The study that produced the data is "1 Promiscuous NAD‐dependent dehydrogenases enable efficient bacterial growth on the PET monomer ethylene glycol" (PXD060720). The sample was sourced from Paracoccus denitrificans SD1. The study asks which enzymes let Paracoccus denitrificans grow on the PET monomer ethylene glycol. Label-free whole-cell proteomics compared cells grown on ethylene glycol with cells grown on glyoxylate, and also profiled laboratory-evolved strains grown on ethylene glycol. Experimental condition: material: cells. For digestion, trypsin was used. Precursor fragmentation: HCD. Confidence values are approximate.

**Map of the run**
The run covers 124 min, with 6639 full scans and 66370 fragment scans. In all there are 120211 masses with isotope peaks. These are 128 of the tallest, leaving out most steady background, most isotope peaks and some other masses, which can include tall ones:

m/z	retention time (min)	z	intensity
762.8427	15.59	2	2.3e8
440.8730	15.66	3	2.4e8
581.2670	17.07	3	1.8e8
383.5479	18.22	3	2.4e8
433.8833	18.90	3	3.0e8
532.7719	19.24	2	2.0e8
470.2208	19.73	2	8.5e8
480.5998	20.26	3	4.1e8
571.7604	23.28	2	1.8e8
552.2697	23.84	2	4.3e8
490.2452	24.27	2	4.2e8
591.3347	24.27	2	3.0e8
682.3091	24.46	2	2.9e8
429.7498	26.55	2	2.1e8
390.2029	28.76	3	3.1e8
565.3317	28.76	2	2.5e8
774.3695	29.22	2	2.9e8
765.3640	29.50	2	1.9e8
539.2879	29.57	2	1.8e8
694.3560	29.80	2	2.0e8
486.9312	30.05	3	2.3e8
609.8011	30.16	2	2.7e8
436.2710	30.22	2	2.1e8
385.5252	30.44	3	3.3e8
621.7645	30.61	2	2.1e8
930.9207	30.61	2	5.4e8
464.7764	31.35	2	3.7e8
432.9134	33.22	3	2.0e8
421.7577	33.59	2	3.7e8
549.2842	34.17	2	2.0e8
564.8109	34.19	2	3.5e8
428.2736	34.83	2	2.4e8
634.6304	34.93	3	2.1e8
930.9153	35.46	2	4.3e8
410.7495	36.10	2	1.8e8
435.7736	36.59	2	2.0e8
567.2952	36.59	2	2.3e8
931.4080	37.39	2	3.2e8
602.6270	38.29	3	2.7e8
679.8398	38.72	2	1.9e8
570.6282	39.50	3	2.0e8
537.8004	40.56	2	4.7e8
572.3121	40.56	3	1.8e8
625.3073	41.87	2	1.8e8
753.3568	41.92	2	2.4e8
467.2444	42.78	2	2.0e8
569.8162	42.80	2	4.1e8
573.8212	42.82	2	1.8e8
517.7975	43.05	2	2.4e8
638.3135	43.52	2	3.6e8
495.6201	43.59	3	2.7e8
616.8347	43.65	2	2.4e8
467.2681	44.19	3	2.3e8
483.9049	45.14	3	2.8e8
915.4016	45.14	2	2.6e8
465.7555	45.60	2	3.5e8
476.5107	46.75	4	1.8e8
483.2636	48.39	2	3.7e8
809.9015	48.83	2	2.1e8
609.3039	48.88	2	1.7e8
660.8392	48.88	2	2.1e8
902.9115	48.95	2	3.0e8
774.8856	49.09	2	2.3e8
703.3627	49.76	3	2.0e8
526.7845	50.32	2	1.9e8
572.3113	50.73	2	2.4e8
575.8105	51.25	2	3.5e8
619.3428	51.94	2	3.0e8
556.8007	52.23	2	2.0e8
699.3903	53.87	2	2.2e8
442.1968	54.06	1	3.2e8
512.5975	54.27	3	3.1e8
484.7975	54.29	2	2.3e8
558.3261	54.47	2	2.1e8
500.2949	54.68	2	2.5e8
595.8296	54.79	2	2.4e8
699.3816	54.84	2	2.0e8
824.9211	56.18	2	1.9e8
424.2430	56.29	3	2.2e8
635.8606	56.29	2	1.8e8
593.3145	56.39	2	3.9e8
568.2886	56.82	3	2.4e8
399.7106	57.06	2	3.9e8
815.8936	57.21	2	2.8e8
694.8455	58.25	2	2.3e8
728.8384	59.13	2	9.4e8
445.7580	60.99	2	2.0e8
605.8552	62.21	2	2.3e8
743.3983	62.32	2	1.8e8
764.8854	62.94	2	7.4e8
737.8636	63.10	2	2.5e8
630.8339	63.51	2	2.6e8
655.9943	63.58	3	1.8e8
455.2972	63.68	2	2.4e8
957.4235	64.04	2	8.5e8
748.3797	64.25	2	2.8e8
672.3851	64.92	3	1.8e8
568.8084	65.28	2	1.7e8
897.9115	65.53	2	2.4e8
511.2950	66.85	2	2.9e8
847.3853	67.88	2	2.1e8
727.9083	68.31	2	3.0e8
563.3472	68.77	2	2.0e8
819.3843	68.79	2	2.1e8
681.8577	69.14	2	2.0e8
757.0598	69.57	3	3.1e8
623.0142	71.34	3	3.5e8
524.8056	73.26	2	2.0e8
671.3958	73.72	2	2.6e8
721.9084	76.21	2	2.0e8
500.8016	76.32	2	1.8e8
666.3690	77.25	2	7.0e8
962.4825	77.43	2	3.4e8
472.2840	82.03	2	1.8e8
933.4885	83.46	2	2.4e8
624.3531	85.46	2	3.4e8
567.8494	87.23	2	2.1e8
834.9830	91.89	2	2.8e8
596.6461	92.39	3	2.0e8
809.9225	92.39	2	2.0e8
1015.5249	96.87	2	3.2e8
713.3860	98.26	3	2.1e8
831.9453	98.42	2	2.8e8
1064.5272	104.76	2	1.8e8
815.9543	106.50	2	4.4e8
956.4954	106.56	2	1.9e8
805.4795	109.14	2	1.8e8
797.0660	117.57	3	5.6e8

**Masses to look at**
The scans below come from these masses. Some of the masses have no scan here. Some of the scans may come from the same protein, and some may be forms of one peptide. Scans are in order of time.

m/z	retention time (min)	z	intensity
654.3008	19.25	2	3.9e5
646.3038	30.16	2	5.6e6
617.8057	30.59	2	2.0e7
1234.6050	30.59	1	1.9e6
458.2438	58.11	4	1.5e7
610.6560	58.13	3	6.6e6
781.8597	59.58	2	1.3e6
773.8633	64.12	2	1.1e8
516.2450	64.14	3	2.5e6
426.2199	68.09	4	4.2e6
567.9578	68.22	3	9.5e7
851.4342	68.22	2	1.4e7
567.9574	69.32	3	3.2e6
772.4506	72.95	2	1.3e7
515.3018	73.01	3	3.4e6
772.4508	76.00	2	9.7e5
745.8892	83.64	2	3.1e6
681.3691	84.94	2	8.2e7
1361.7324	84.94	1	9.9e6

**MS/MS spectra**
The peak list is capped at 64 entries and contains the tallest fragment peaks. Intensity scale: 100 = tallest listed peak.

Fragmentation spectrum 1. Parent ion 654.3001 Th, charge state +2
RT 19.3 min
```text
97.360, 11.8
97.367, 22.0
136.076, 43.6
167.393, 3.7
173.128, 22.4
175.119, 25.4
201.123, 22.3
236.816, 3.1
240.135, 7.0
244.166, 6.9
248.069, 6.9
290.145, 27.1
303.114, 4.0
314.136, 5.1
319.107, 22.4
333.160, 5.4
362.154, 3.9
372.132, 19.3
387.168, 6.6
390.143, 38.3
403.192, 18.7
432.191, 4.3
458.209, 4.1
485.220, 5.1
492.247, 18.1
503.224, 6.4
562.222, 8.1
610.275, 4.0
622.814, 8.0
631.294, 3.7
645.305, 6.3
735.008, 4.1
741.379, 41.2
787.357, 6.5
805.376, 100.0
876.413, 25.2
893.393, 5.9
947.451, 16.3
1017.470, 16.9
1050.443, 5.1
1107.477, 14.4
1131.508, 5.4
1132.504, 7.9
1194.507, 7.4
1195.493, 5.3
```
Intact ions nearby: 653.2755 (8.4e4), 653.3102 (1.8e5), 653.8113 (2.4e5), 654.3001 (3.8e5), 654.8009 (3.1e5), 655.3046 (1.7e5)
Best match: LSGCAAPTDTM[+15.9949]PK
Match confidence: 0.90
From: FHA domain containing protein (Pden_4133, A1B9K3)
Labelled peaks:
y2	244.166
y4	492.247
y7	805.376
y7 2+	403.192
y8	876.413
y9	947.451
y11	1107.477
y12	1194.507
b2	201.123
b5	432.191
b6	503.224
y7-CH4SO	741.379
y7-H2O	787.357
b3-H2O	240.135
b6-H2O	485.220
a2	173.128
internal SGC	248.069
internal GCAA	303.114
internal PTD	314.136
internal SGCA	319.107
internal PTDTM[+15.9949]	562.222

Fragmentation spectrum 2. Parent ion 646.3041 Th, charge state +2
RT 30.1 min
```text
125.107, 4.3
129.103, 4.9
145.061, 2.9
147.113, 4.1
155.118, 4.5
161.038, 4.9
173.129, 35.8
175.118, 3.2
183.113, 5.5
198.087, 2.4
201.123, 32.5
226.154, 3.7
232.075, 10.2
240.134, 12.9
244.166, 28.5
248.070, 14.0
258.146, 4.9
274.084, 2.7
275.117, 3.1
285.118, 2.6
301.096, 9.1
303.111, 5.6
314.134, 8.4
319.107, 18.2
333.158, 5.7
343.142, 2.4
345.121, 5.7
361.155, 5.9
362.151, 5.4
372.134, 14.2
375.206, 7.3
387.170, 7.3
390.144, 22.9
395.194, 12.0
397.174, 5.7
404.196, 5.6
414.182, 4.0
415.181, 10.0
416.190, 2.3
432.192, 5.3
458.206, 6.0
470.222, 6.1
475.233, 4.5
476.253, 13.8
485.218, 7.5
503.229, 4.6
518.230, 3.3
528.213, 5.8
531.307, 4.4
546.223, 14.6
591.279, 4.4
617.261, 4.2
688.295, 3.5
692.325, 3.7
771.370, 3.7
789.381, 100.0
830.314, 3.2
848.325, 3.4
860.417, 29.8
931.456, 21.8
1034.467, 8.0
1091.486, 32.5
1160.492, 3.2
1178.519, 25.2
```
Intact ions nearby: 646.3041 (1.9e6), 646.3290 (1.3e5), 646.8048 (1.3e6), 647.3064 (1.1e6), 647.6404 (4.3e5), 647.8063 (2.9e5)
Against scan 1, the neutral mass is about 15.99 Da lighter. The peaks in common include that scan's b2, b5, b6 and y2. Shifted by that mass, divided by the ion's charge: that scan's y4 to 476.253, y7 to 789.381, y7 2+ to 395.194, y8 to 860.417, y9 to 931.456.
Best match: LSGCAAPTDTMPK
Match confidence: 0.90
From: FHA domain containing protein (Pden_4133, A1B9K3)
Labelled peaks:
y1	147.113
y2	244.166
y3	375.206
y4	476.253
y5	591.279
y6	692.325
y7	789.381
y7 2+	395.194
y8	860.417
y9	931.456
y10	1034.467
y11	1091.486
y12	1178.519
b2	201.123
b3	258.146
b4	361.155
b5	432.192
b6	503.229
y1-H2O	129.103
y2-H2O	226.154
y7-H2O	771.370
b2-H2O	183.113
b3-H2O	240.134
b4-H2O	343.142
b5-H2O	414.182
b6-H2O	485.218
a2	173.129
a4	333.158
a5	404.196
a6	475.233
internal SG	145.061
internal GC	161.038
internal GCA	232.075
internal SGC	248.070
internal GCAA	303.111
internal PTD	314.134
internal SGCA	319.107
internal PTDT	415.181
internal PTDTM	546.223

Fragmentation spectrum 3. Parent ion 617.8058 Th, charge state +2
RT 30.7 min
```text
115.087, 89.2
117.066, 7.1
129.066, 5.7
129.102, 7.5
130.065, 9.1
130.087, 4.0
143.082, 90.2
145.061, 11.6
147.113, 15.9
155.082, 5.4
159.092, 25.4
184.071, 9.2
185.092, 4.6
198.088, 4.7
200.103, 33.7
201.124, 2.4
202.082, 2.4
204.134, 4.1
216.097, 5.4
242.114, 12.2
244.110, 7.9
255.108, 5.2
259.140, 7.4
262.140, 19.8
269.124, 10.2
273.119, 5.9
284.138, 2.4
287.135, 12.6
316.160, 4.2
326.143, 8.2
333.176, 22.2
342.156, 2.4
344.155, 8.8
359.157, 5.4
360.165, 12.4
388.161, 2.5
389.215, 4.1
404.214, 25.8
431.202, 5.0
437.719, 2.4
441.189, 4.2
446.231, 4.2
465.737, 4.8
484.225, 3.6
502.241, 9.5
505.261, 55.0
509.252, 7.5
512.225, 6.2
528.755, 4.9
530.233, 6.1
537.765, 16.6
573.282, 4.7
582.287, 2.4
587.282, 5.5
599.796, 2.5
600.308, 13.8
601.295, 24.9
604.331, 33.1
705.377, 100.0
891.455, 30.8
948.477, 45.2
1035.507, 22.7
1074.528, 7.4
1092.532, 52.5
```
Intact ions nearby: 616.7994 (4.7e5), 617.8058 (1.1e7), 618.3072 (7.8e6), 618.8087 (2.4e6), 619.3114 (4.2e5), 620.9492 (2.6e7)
Best match: AAGSGWTVTAADK
Match confidence: 0.99
From: FHA domain containing protein (Pden_4133, A1B9K3)
Labelled peaks:
y1	147.113
y2	262.140
y3	333.176
y4	404.214
y5	505.261
y6	604.331
y7	705.377
y8	891.455
y8 2+	446.231
y9	948.477
y10	1035.507
y11	1092.532
y12 2+	582.287
b2	143.082
b3	200.103
b4	287.135
b5	344.155
b6	530.233
y1-H2O	129.102
y1-NH3	130.087
y8-NH3 2+	437.719
y9-H2O 2+	465.737
y10-H2O 2+	509.252
y11-H2O	1074.528
y11-H2O 2+	537.765
y12-H2O 2+	573.282
b4-H2O	269.124
b5-H2O	326.143
b6-H2O	512.225
a2	115.087
a4	259.140
a5	316.160
a6	502.241
internal GS-CO	117.066
internal AG	129.066
internal GS	145.061
internal GSG-H2O	184.071
internal AGS-H2O	198.088
internal TV	201.124
internal GSG	202.082
internal AGS	216.097
internal AGSG	273.119
internal TAAD	359.157
internal GSGW	388.161
imm(W)	159.092

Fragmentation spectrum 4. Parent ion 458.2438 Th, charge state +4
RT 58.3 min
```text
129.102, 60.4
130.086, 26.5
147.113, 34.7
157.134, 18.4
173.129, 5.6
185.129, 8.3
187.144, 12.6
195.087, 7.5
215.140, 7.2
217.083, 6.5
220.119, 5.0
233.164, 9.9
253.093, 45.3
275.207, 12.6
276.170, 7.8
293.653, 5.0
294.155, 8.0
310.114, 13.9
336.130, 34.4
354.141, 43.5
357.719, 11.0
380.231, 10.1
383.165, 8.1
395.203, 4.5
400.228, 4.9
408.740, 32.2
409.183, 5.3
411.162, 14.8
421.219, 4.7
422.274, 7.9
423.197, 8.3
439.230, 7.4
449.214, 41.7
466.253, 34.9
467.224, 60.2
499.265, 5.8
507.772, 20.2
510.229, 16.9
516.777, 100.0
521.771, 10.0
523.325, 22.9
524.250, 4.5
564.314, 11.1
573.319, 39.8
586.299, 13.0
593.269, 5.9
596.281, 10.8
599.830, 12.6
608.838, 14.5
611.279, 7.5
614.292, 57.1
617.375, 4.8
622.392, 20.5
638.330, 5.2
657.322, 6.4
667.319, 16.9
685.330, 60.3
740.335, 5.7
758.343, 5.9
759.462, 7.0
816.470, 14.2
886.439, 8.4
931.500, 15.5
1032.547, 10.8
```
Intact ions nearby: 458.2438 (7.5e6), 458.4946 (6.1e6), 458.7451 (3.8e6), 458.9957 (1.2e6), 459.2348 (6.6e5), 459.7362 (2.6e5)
Best match: DHTLFALTDGHVTFKK
Match confidence: 0.99
From: Large ribosomal subunit protein bL27 (rpmA, A1B9H4)
Labelled peaks:
y1	147.113
y2	275.207
y3	422.274
y4	523.325
y5	622.392
y6 2+	380.231
y7	816.470
y7 2+	408.740
y8	931.500
y8 2+	466.253
y9	1032.547
y9 2+	516.777
y10 2+	573.319
y11 2+	608.838
b2	253.093
b3	354.141
b4	467.224
b5	614.292
b6	685.330
y1-H2O	129.102
y1-NH3	130.086
y7-NH3 2+	400.228
y9-H2O 2+	507.772
y10-H2O 2+	564.314
y11-H2O 2+	599.830
b3-H2O	336.130
b4-H2O	449.214
b5-H2O	596.281
b6-H2O	667.319
a4	439.230
a5	586.299
internal AL-CO	157.134
internal AL	185.129
internal TL-CO	187.144
internal GH	195.087
internal TL	215.140
internal TD	217.083
internal FK	276.170
internal GHV	294.155
internal DGH	310.114
internal GHVT	395.203
internal DGHV	409.183
internal TDGH	411.162
internal HTLF	499.265

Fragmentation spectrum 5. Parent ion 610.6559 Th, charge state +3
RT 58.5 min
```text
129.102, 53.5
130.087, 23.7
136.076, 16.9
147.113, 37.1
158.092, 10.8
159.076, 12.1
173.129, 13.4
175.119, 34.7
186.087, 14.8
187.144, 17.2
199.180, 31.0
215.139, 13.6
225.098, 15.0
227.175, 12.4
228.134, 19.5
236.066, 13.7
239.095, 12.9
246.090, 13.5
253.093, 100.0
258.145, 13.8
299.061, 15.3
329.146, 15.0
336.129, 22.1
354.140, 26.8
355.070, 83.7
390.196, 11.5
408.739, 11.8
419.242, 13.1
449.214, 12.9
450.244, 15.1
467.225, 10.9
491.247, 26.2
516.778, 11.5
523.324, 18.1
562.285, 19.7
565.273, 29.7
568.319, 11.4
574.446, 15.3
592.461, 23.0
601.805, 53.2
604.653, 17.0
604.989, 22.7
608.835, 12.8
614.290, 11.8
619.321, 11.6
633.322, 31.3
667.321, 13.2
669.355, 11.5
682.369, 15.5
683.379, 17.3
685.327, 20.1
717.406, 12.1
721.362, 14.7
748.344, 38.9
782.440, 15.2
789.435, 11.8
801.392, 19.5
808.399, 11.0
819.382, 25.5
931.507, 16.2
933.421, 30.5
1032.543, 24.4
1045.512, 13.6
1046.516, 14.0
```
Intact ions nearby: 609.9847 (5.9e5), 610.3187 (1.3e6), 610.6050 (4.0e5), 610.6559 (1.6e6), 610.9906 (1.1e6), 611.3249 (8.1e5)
The same neutral mass as scan 4, in a different charge state and at about the same time. The peaks in common include scan 4's b6, y1, y4, y7 2+, y8, y9, y9 2+ and y11 2+.
Best match: DHTLFALTDGHVTFKK
Match confidence: 0.99
From: Large ribosomal subunit protein bL27 (rpmA, A1B9H4)
Labelled peaks:
y1	147.113
y4	523.324
y7 2+	408.739
y8	931.507
y9	1032.543
y9 2+	516.778
y11 2+	608.835
y12 2+	682.369
y14 2+	789.435
b2	253.093
b3	354.140
b4	467.225
b5	614.290
b6	685.327
y1-H2O	129.102
y1-NH3	130.087
b3-H2O	336.129
b4-H2O	449.214
b6-H2O	667.321
a2	225.098
precursor-H2O 3+	604.653
precursor-H2O 3+ iso1	604.989

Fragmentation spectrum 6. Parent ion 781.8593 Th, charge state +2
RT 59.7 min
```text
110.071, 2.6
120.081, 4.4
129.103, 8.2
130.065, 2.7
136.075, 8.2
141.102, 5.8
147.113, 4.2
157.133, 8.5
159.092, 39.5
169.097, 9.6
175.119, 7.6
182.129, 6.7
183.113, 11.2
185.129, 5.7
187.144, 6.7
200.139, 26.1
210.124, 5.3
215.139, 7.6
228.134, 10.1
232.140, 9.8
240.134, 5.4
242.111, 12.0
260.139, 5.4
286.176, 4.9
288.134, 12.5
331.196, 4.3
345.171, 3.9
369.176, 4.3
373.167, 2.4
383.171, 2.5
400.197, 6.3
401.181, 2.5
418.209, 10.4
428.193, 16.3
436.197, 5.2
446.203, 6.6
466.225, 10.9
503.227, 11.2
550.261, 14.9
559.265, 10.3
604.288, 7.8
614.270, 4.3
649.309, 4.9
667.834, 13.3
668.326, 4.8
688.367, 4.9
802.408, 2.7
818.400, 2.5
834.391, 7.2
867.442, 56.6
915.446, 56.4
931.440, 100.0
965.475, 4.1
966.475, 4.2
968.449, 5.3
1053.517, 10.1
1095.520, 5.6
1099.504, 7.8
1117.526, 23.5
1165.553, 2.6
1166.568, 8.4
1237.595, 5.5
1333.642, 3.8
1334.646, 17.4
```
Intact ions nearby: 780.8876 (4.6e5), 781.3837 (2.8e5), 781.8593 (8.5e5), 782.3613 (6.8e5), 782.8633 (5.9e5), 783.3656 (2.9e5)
Best match: GTTWWPGQNVGM[Oxidation]GR
Match confidence: 0.99
From: Large ribosomal subunit protein bL27 (rpmA, A1B9H4)
Labelled peaks:
y1	175.119
y2	232.140
y4	436.197
y6	649.309
y8	834.391
y9	931.440
y9 2+	466.225
y10	1117.526
y10 2+	559.265
b4	446.203
y9-CH4SO	867.442
y10-CH4SO	1053.517
b3-H2O	242.111
b4-H2O	428.193
b5-H2O	614.270
a4	418.209
imm(W)	159.092

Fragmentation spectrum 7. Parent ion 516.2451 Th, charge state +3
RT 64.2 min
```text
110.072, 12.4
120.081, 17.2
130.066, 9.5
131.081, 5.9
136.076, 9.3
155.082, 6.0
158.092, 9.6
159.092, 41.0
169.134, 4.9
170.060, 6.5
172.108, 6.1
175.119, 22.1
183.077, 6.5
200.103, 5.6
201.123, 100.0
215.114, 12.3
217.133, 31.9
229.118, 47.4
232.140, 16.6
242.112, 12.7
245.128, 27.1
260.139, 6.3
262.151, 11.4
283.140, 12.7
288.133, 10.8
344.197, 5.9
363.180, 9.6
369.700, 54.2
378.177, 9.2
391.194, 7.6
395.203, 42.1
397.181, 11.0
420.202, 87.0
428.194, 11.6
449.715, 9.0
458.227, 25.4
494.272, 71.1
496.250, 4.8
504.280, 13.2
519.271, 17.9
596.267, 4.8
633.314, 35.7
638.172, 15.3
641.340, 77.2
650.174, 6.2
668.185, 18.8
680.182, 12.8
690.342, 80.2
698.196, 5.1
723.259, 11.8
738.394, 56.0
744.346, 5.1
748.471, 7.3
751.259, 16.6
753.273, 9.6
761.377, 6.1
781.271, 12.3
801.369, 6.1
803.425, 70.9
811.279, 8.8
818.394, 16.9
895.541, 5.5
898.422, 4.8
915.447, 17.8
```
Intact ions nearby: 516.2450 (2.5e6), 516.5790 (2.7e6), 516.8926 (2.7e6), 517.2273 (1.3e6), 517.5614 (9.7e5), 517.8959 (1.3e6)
Relative to scan 6, this peptide measures about 15.99 Da lighter. Recurring here: that scan's y1 and y2. Shifted by that mass, divided by the ion's charge: scan 6's y4 to 420.202, y6 to 633.314, y8 to 818.394, y9 to 915.447, y9 2+ to 458.227.
Best match: GTTWWPGQNVGMGR
Match confidence: 0.99
From: Large ribosomal subunit protein bL27 (rpmA, A1B9H4)
Labelled peaks:
y1	175.119
y2	232.140
y3	363.180
y4	420.202
y5	519.271
y5 2+	260.139
y6	633.314
y7	761.377
y8	818.394
y9	915.447
y9 2+	458.227
y1-NH3	158.092
y2-NH3	215.114
y7-NH3	744.346
y8-NH3	801.369
y9-NH3	898.422
y9-NH3 2+	449.715
b3-H2O	242.112
b4-H2O	428.194
a2	131.081
internal PGQ	283.140
internal PGQN	397.181
internal PGQNV	496.250
imm(W)	159.092

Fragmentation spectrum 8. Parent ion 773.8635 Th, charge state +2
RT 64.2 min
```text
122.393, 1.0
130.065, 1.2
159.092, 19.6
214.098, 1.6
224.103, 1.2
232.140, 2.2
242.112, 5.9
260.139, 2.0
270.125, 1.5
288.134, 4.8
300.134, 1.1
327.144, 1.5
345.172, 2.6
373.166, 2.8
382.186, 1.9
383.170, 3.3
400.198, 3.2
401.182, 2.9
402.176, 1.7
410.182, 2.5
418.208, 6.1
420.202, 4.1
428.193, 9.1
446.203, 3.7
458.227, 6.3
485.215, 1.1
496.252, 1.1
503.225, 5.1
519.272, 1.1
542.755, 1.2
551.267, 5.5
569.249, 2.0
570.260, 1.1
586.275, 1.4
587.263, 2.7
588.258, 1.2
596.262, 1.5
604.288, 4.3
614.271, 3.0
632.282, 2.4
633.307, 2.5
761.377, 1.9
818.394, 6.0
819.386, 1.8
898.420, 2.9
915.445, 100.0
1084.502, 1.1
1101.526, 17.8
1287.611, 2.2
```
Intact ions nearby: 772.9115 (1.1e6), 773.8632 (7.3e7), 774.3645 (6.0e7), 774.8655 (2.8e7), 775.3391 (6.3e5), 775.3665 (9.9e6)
The same neutral mass as scan 7, at another charge and at about the same time. Shared peaks include that scan's y2, y4, y5, y6, y7, y8, y9 and y9 2+.
Best match: GTTWWPGQNVGMGR
Match confidence: 0.99
From: Large ribosomal subunit protein bL27 (rpmA, A1B9H4)
Labelled peaks:
y2	232.140
y4	420.202
y5	519.272
y6	633.307
y7	761.377
y8	818.394
y9	915.445
y9 2+	458.227
y10	1101.526
y10 2+	551.267
y11	1287.611
b4	446.203
b5	632.282
y3-H2O	345.172
y9-NH3	898.420
y10-NH3	1084.502
y10-NH3 2+	542.755
b3-H2O	242.112
b4-H2O	428.193
b5-H2O	614.271
a4	418.208
a5	604.288
internal TW-CO	260.139
internal TW-H2O	270.125
internal TW	288.134
internal WW	373.166
internal PGQNV	496.252
imm(W)	159.092

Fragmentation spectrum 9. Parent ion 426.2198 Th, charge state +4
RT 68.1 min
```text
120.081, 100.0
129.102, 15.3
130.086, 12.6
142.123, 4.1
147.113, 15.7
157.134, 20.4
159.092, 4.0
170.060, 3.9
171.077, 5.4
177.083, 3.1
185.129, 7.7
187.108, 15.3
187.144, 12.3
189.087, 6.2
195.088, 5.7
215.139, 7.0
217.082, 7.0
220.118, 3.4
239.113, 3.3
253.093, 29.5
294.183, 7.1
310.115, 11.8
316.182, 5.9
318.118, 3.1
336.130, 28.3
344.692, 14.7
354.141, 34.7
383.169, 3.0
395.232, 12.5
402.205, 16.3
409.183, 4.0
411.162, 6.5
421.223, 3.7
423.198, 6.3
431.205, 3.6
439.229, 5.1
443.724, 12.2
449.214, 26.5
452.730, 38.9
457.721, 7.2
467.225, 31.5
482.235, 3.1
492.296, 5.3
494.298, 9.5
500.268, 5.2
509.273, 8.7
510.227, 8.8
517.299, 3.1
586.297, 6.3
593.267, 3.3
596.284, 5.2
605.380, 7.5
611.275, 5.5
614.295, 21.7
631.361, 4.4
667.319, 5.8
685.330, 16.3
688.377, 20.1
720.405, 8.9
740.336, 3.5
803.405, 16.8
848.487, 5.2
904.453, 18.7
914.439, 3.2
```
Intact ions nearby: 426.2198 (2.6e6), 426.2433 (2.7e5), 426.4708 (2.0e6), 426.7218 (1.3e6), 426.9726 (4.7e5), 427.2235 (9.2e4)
Compared with scan 5, the neutral mass is about 128.10 Da lighter. Shared peaks include that scan's b2, b3, b4, b5, b6 and y1. Moved by the same mass, divided by the ion's charge: scan 5's y4 to 395.232 (y3 here), y7 2+ to 344.692 (y6 2+ here), y8 to 803.405 (y7 here), y9 to 904.453 (y8 here), y9 2+ to 452.730 (y8 2+ here).
Best match: DHTLFALTDGHVTFK
Match confidence: 0.99
From: Large ribosomal subunit protein bL27 (rpmA, A1B9H4)
Labelled peaks:
y1	147.113
y2	294.183
y3	395.232
y4	494.298
y5	631.361
y5 2+	316.182
y6	688.377
y6 2+	344.692
y7	803.405
y7 2+	402.205
y8	904.453
y8 2+	452.730
y9 2+	509.273
b2	253.093
b3	354.141
b4	467.225
b5	614.295
b6	685.330
y1-H2O	129.102
y1-NH3	130.086
y8-H2O 2+	443.724
y9-H2O 2+	500.268
b3-H2O	336.130
b4-H2O	449.214
b5-H2O	596.284
b6-H2O	667.319
a4	439.229
a5	586.297
internal AL-CO	157.134
internal AL	185.129
internal TL-CO	187.144
internal TD-CO	189.087
internal GH	195.088
internal TL	215.139
internal TD	217.082
internal HT	239.113
internal DGH	310.115
internal DGHV	409.183
internal TDGH	411.162
imm(F)	120.081

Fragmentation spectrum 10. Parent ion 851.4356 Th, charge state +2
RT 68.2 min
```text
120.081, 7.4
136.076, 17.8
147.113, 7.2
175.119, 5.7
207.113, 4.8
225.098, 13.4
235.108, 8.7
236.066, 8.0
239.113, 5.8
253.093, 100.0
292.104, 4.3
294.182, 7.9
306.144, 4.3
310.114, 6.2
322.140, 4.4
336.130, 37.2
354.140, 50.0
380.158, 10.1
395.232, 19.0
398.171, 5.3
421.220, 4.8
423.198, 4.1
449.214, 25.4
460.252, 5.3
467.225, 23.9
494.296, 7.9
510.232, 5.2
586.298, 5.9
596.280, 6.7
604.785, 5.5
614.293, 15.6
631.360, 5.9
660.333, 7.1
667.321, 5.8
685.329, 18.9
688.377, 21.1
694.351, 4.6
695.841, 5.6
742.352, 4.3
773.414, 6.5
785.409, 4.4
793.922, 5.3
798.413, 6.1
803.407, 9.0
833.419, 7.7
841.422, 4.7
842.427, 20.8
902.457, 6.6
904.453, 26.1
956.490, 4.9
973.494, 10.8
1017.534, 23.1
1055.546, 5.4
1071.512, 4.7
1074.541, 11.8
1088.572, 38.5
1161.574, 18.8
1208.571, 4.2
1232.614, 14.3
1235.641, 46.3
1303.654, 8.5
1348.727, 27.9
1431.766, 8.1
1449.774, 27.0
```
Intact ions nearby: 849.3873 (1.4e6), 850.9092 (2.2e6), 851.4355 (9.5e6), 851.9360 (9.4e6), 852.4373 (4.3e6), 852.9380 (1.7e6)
Same neutral mass as scan 9, at another charge and at about the same time. Shared peaks include that scan's y1, y2, y3, y4, y5, y6, y7 and y8.
Best match: DHTLFALTDGHVTFK
Match confidence: 0.99
From: Large ribosomal subunit protein bL27 (rpmA, A1B9H4)
Labelled peaks:
y1	147.113
y2	294.182
y3	395.232
y4	494.296
y5	631.360
y6	688.377
y7	803.407
y8	904.453
y9	1017.534
y10	1088.572
y11	1235.641
y12	1348.727
y13	1449.774
y14 2+	793.922
b2	253.093
b3	354.140
b4	467.225
b5	614.293
b6	685.329
b7	798.413
b10	1071.512
b11	1208.571
b11 2+	604.785
y13-H2O	1431.766
b3-H2O	336.130
b4-H2O	449.214
b5-H2O	596.280
b6-H2O	667.321
b13-H2O 2+	695.841
a2	225.098
a5	586.298
precursor-H2O 2+	842.427
internal HT	239.113
internal DGH	310.114
imm(F)	120.081

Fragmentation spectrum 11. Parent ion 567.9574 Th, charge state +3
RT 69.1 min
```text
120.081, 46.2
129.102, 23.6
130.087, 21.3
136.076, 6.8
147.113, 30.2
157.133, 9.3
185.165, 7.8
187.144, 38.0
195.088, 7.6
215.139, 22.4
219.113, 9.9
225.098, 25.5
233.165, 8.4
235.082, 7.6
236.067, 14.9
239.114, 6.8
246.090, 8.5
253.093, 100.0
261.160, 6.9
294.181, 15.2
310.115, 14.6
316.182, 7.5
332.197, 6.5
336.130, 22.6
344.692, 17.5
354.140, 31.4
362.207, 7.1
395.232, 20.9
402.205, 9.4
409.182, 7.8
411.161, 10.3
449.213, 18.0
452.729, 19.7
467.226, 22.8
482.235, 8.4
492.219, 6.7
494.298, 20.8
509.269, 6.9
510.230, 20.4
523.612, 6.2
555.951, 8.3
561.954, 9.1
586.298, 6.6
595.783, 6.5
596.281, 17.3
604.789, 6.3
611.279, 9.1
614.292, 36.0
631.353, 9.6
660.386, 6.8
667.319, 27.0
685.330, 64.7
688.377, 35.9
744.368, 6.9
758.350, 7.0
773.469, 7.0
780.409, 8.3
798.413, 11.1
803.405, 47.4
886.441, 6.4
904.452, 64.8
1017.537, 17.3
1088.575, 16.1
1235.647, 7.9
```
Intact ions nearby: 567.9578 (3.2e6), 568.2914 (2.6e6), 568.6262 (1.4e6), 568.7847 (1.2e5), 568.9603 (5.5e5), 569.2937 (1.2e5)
The same neutral mass as scan 9, at another charge. The peaks in common include that scan's y5 2+, y6, y6 2+, y7, y7 2+, y8, y8 2+ and y9 2+.
Best match: DHTLFALTDGHVTFK
Match confidence: 0.99
From: Large ribosomal subunit protein bL27 (rpmA, A1B9H4)
Labelled peaks:
y1	147.113
y2	294.181
y3	395.232
y4	494.298
y5	631.353
y5 2+	316.182
y6	688.377
y6 2+	344.692
y7	803.405
y7 2+	402.205
y8	904.452
y8 2+	452.729
y9	1017.537
y9 2+	509.269
y10	1088.575
y11	1235.647
b2	253.093
b3	354.140
b4	467.226
b5	614.292
b6	685.330
b7	798.413
b11 2+	604.789
y1-H2O	129.102
y1-NH3	130.087
y8-H2O	886.441
b2-H2O	235.082
b3-H2O	336.130
b4-H2O	449.213
b5-H2O	596.281
b6-H2O	667.319
b7-H2O	780.409
b11-H2O 2+	595.783
a2	225.098
a5	586.298
precursor-H2O 3+	561.954
internal TL-CO	187.144
internal GH	195.088
internal TL	215.139
internal FA	219.113
internal LF-CO	233.165
internal HT	239.114
internal LF	261.160
internal DGH	310.115
internal LFA	332.197
internal TLF	362.207
internal DGHV	409.182
internal TDGH	411.161
imm(F)	120.081

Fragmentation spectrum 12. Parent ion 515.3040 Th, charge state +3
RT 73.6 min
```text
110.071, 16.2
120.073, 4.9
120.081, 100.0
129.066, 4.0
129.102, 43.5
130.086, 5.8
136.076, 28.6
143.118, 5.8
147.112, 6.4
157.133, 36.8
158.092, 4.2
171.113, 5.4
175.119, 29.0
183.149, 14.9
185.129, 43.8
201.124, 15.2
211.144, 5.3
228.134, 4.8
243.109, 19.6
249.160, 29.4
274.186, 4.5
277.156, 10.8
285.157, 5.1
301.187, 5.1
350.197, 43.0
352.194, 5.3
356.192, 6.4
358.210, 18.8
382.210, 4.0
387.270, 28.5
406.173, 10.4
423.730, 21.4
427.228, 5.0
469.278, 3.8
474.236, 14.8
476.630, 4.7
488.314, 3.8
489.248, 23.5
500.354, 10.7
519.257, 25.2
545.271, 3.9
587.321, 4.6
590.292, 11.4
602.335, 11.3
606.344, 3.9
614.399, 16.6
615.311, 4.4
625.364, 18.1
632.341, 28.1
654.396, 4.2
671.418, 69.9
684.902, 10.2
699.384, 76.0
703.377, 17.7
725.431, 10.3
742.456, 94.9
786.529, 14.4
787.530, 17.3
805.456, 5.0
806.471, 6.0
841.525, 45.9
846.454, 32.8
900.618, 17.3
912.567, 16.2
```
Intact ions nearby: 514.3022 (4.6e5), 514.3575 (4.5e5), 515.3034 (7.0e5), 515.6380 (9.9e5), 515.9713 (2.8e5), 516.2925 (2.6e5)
Best match: LYGGQLAVAGNIIVR
Match confidence: 0.99
From: Large ribosomal subunit protein bL27 (rpmA, A1B9H4)
Labelled peaks:
y1	175.119
y2	274.186
y3	387.270
y4	500.354
y5	614.399
y6	671.418
y7	742.456
y8	841.525
y9	912.567
b2	277.156
b5	519.257
b6	632.341
b7	703.377
y1-NH3	158.092
y6-NH3	654.396
y7-NH3	725.431
b6-NH3	615.311
a2	249.160
internal VAG	228.134
internal GGQ	243.109
internal GNI	285.157
internal GGQL	356.192
internal YGGQ	406.173
imm(Y)	136.076

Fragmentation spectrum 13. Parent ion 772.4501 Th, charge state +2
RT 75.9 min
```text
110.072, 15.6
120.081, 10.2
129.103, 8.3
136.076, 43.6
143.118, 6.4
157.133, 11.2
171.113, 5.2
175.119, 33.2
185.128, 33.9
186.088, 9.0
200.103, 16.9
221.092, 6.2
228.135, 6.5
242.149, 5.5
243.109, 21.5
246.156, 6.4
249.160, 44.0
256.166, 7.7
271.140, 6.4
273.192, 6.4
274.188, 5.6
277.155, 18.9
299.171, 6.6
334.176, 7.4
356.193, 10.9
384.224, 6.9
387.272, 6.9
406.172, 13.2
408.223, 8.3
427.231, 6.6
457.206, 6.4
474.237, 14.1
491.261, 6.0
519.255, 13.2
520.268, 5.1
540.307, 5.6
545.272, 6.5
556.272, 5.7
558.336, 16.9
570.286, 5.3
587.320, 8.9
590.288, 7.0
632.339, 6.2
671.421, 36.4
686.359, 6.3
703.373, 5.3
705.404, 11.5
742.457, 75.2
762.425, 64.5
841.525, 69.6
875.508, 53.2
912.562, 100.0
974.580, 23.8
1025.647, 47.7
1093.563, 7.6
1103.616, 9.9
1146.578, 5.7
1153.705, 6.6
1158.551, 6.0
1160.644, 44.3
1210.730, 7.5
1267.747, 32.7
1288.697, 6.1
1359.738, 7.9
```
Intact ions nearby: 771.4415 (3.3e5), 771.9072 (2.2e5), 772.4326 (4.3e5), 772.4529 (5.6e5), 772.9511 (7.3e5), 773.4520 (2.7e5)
The same neutral mass as scan 12, at another charge, but 2 min later. Shared peaks include scan 12's b7, y1, y2, y3, y6, y7, y8 and y9.
Best match: LYGGQLAVAGNIIVR
Match confidence: 0.99
From: Large ribosomal subunit protein bL27 (rpmA, A1B9H4)
Labelled peaks:
y1	175.119
y2	274.188
y3	387.272
y6	671.421
y7	742.457
y8	841.525
y9	912.562
y10	1025.647
y11	1153.705
y12	1210.730
y13	1267.747
b2	277.155
b3	334.176
b5	519.255
b6	632.339
b7	703.373
a2	249.160
a5	491.261
internal AV-CO	143.118
internal AV	171.113
internal GQ	186.088
internal YG	221.092
internal NI	228.135
internal QL	242.149
internal GGQ	243.109
internal GQL	299.171
internal GGQL	356.193
internal YGGQ	406.172
imm(Y)	136.076
Apparently also in the isolation window: IAAQGEVLGFGAALAR (2+, m/z 772.43): b2 185.128, y2 246.156, b3 256.166, b4 384.224, y6 558.336, b6 570.286, y7 705.404, y8 762.425, y9 875.508, y10 974.580, y11 1103.616, y12 1160.644, y13 1288.697, y14 1359.738

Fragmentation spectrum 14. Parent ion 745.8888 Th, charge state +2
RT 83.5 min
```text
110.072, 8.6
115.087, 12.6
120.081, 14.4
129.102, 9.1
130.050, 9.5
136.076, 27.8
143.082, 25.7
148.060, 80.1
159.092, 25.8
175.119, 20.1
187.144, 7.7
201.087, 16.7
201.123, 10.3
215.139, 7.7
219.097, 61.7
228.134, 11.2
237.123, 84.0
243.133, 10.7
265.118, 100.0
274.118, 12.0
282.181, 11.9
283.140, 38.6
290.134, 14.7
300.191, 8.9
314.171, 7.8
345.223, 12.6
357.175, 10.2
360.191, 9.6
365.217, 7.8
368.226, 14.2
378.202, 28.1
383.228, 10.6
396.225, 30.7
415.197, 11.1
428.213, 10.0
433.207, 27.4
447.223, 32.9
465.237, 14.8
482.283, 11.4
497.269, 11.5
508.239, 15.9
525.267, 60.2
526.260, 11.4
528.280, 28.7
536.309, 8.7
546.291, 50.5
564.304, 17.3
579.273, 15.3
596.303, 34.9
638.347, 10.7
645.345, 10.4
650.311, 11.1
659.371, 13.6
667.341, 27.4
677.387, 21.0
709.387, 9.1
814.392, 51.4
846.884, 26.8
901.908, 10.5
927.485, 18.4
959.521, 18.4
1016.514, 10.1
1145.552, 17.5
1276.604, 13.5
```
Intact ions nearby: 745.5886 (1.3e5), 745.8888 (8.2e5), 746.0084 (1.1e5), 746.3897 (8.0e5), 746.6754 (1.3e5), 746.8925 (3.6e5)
Best match: TYISVLPANLEAAE
Match confidence: 0.99
From: Large ribosomal subunit protein bL27 (rpmA, A1B9H4)
Labelled peaks:
y1	148.060
y2	219.097
y3	290.134
y8	814.392
y9	927.485
b2	265.118
b3	378.202
b4	465.237
b5	564.304
b6	677.387
b9	959.521
y1-H2O	130.050
y2-H2O	201.087
b3-H2O	360.191
b4-H2O	447.223
b5-H2O	546.291
b6-H2O	659.371
a2	237.123
a5	536.309
internal AA-CO	115.087
internal AA	143.082
internal IS	201.123
internal LE-CO	215.139
internal NL	228.134
internal LE	243.133
internal LPA	282.181
internal PAN	283.140
internal ISV	300.191
internal LEA	314.171
internal NLE	357.175
internal LPAN	396.225
internal ANLE	428.213
internal PANLE	525.267
internal PANLEA	596.303
imm(Y)	136.076

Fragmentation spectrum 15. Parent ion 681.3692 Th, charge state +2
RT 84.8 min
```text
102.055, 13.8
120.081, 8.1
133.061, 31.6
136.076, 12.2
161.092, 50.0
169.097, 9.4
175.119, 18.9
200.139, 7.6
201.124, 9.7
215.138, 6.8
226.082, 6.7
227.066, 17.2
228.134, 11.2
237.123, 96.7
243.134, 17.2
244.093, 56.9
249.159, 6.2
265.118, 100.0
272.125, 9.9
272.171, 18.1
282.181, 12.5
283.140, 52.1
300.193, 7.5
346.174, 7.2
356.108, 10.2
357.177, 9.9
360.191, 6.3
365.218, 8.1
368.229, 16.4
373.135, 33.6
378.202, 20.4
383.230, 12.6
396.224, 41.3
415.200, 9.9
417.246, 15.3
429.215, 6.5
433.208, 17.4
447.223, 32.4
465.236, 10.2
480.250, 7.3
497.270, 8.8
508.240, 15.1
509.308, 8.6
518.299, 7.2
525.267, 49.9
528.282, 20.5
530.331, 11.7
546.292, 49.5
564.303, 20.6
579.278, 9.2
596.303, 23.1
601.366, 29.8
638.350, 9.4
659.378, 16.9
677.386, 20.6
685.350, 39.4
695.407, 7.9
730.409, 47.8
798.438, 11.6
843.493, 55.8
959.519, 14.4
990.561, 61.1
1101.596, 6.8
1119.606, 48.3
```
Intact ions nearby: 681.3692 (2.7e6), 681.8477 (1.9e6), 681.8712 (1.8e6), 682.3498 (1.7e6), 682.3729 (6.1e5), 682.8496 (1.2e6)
Against scan 14, this peptide measures about 129.04 Da lighter. Recurring here: scan 14's b2, b3, b4, b5, b6 and b9. Moved by the same mass: scan 14's y3 to 161.092 (y2 here), y8 to 685.350 (y7 here), y9 to 798.438 (y8 here).
Best match: TYISVLPANLEAA
Match confidence: 0.99
From: Large ribosomal subunit protein bL27 (rpmA, A1B9H4)
Labelled peaks:
y2	161.092
y7	685.350
y8	798.438
b2	265.118
b3	378.202
b4	465.236
b5	564.303
b6	677.386
b9	959.519
y3-H2O	272.125
b3-H2O	360.191
b4-H2O	447.223
b5-H2O	546.292
b6-H2O	659.378
a2	237.123
internal LPA	282.181
internal PAN	283.140
internal ISV	300.193
internal NLE	357.177
internal LPAN	396.224
internal PANLE	525.267
internal PANLEA	596.303
imm(E)	102.055
imm(Y)	136.076

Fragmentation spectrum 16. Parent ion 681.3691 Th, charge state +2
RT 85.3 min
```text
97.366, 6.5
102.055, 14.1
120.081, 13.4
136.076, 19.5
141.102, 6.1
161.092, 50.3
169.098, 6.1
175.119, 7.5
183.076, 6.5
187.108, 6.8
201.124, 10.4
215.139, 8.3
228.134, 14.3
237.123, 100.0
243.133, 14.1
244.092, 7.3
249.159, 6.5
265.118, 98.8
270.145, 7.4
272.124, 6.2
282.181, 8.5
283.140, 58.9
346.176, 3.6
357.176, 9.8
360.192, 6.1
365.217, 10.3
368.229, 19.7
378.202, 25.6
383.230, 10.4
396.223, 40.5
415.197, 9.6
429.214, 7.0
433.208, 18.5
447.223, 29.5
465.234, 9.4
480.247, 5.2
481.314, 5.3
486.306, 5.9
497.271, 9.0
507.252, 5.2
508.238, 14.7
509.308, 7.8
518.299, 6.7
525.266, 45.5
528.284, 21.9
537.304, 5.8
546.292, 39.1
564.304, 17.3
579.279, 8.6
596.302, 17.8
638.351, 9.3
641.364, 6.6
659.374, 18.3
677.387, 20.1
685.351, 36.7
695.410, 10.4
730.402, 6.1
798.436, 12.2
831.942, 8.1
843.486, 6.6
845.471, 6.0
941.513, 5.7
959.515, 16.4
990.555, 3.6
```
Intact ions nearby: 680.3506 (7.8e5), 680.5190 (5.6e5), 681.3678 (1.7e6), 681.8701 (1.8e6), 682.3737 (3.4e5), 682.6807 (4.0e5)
The same precursor as scan 15. Recurring here: scan 15's b3, b4, b5, b6, b9, y2, y7 and y8.
Best match: TYISVLPANLEAA
Match confidence: 0.99
From: Large ribosomal subunit protein bL27 (rpmA, A1B9H4)
Labelled peaks:
y2	161.092
y7	685.351
y8	798.436
b2	265.118
b3	378.202
b4	465.234
b5	564.304
b6	677.387
b8	845.471
b9	959.515
y3-H2O	272.124
b3-H2O	360.192
b4-H2O	447.223
b5-H2O	546.292
b6-H2O	659.374
b9-H2O	941.513
a2	237.123
internal PA-CO	141.102
internal PA	169.098
internal SV	187.108
internal IS	201.124
internal LE-CO	215.139
internal NL	228.134
internal LE	243.133
internal LPA	282.181
internal PAN	283.140
internal NLE	357.176
internal LPAN	396.223
internal PANLE	525.266
internal PANLEA	596.302
imm(E)	102.055
imm(Y)	136.076

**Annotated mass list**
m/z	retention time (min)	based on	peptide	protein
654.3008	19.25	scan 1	LSGCAAPTDTM[+15.9949]PK	FHA domain containing protein (A1B9K3)
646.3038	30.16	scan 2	LSGCAAPTDTMPK	FHA domain containing protein (A1B9K3)
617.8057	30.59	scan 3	AAGSGWTVTAADK	FHA domain containing protein (A1B9K3)
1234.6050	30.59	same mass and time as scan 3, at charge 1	AAGSGWTVTAADK	FHA domain containing protein (A1B9K3)
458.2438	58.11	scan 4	DHTLFALTDGHVTFKK	rpmA
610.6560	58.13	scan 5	DHTLFALTDGHVTFKK	rpmA
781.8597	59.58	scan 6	GTTWWPGQNVGM[Oxidation]GR	rpmA
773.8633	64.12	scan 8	GTTWWPGQNVGMGR	rpmA
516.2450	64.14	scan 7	GTTWWPGQNVGMGR	rpmA
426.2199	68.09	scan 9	DHTLFALTDGHVTFK	rpmA
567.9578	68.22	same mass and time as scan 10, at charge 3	DHTLFALTDGHVTFK	rpmA
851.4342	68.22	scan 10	DHTLFALTDGHVTFK	rpmA
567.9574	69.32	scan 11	DHTLFALTDGHVTFK	rpmA
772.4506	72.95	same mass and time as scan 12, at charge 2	LYGGQLAVAGNIIVR	rpmA
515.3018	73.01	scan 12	LYGGQLAVAGNIIVR	rpmA
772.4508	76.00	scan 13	LYGGQLAVAGNIIVR	rpmA
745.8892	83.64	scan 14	TYISVLPANLEAAE	rpmA
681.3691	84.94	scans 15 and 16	TYISVLPANLEAA	rpmA
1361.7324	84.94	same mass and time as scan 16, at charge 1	TYISVLPANLEAA	rpmA

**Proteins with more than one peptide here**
- Scans 1, 2 and 3: 2 peptides of FHA domain containing protein (Pden_4133, A1B9K3). These scans cover residues 72-84 and 149-161 of its 303 residues.
- Scans 4, 5, 6, 7, 8, 9, 10, 11, 12, 13, 14, 15 and 16: 6 peptides of Large ribosomal subunit protein bL27 (rpmA, A1B9H4). These scans cover residues 25-39, 42-71 and 77-90 of its 90 residues.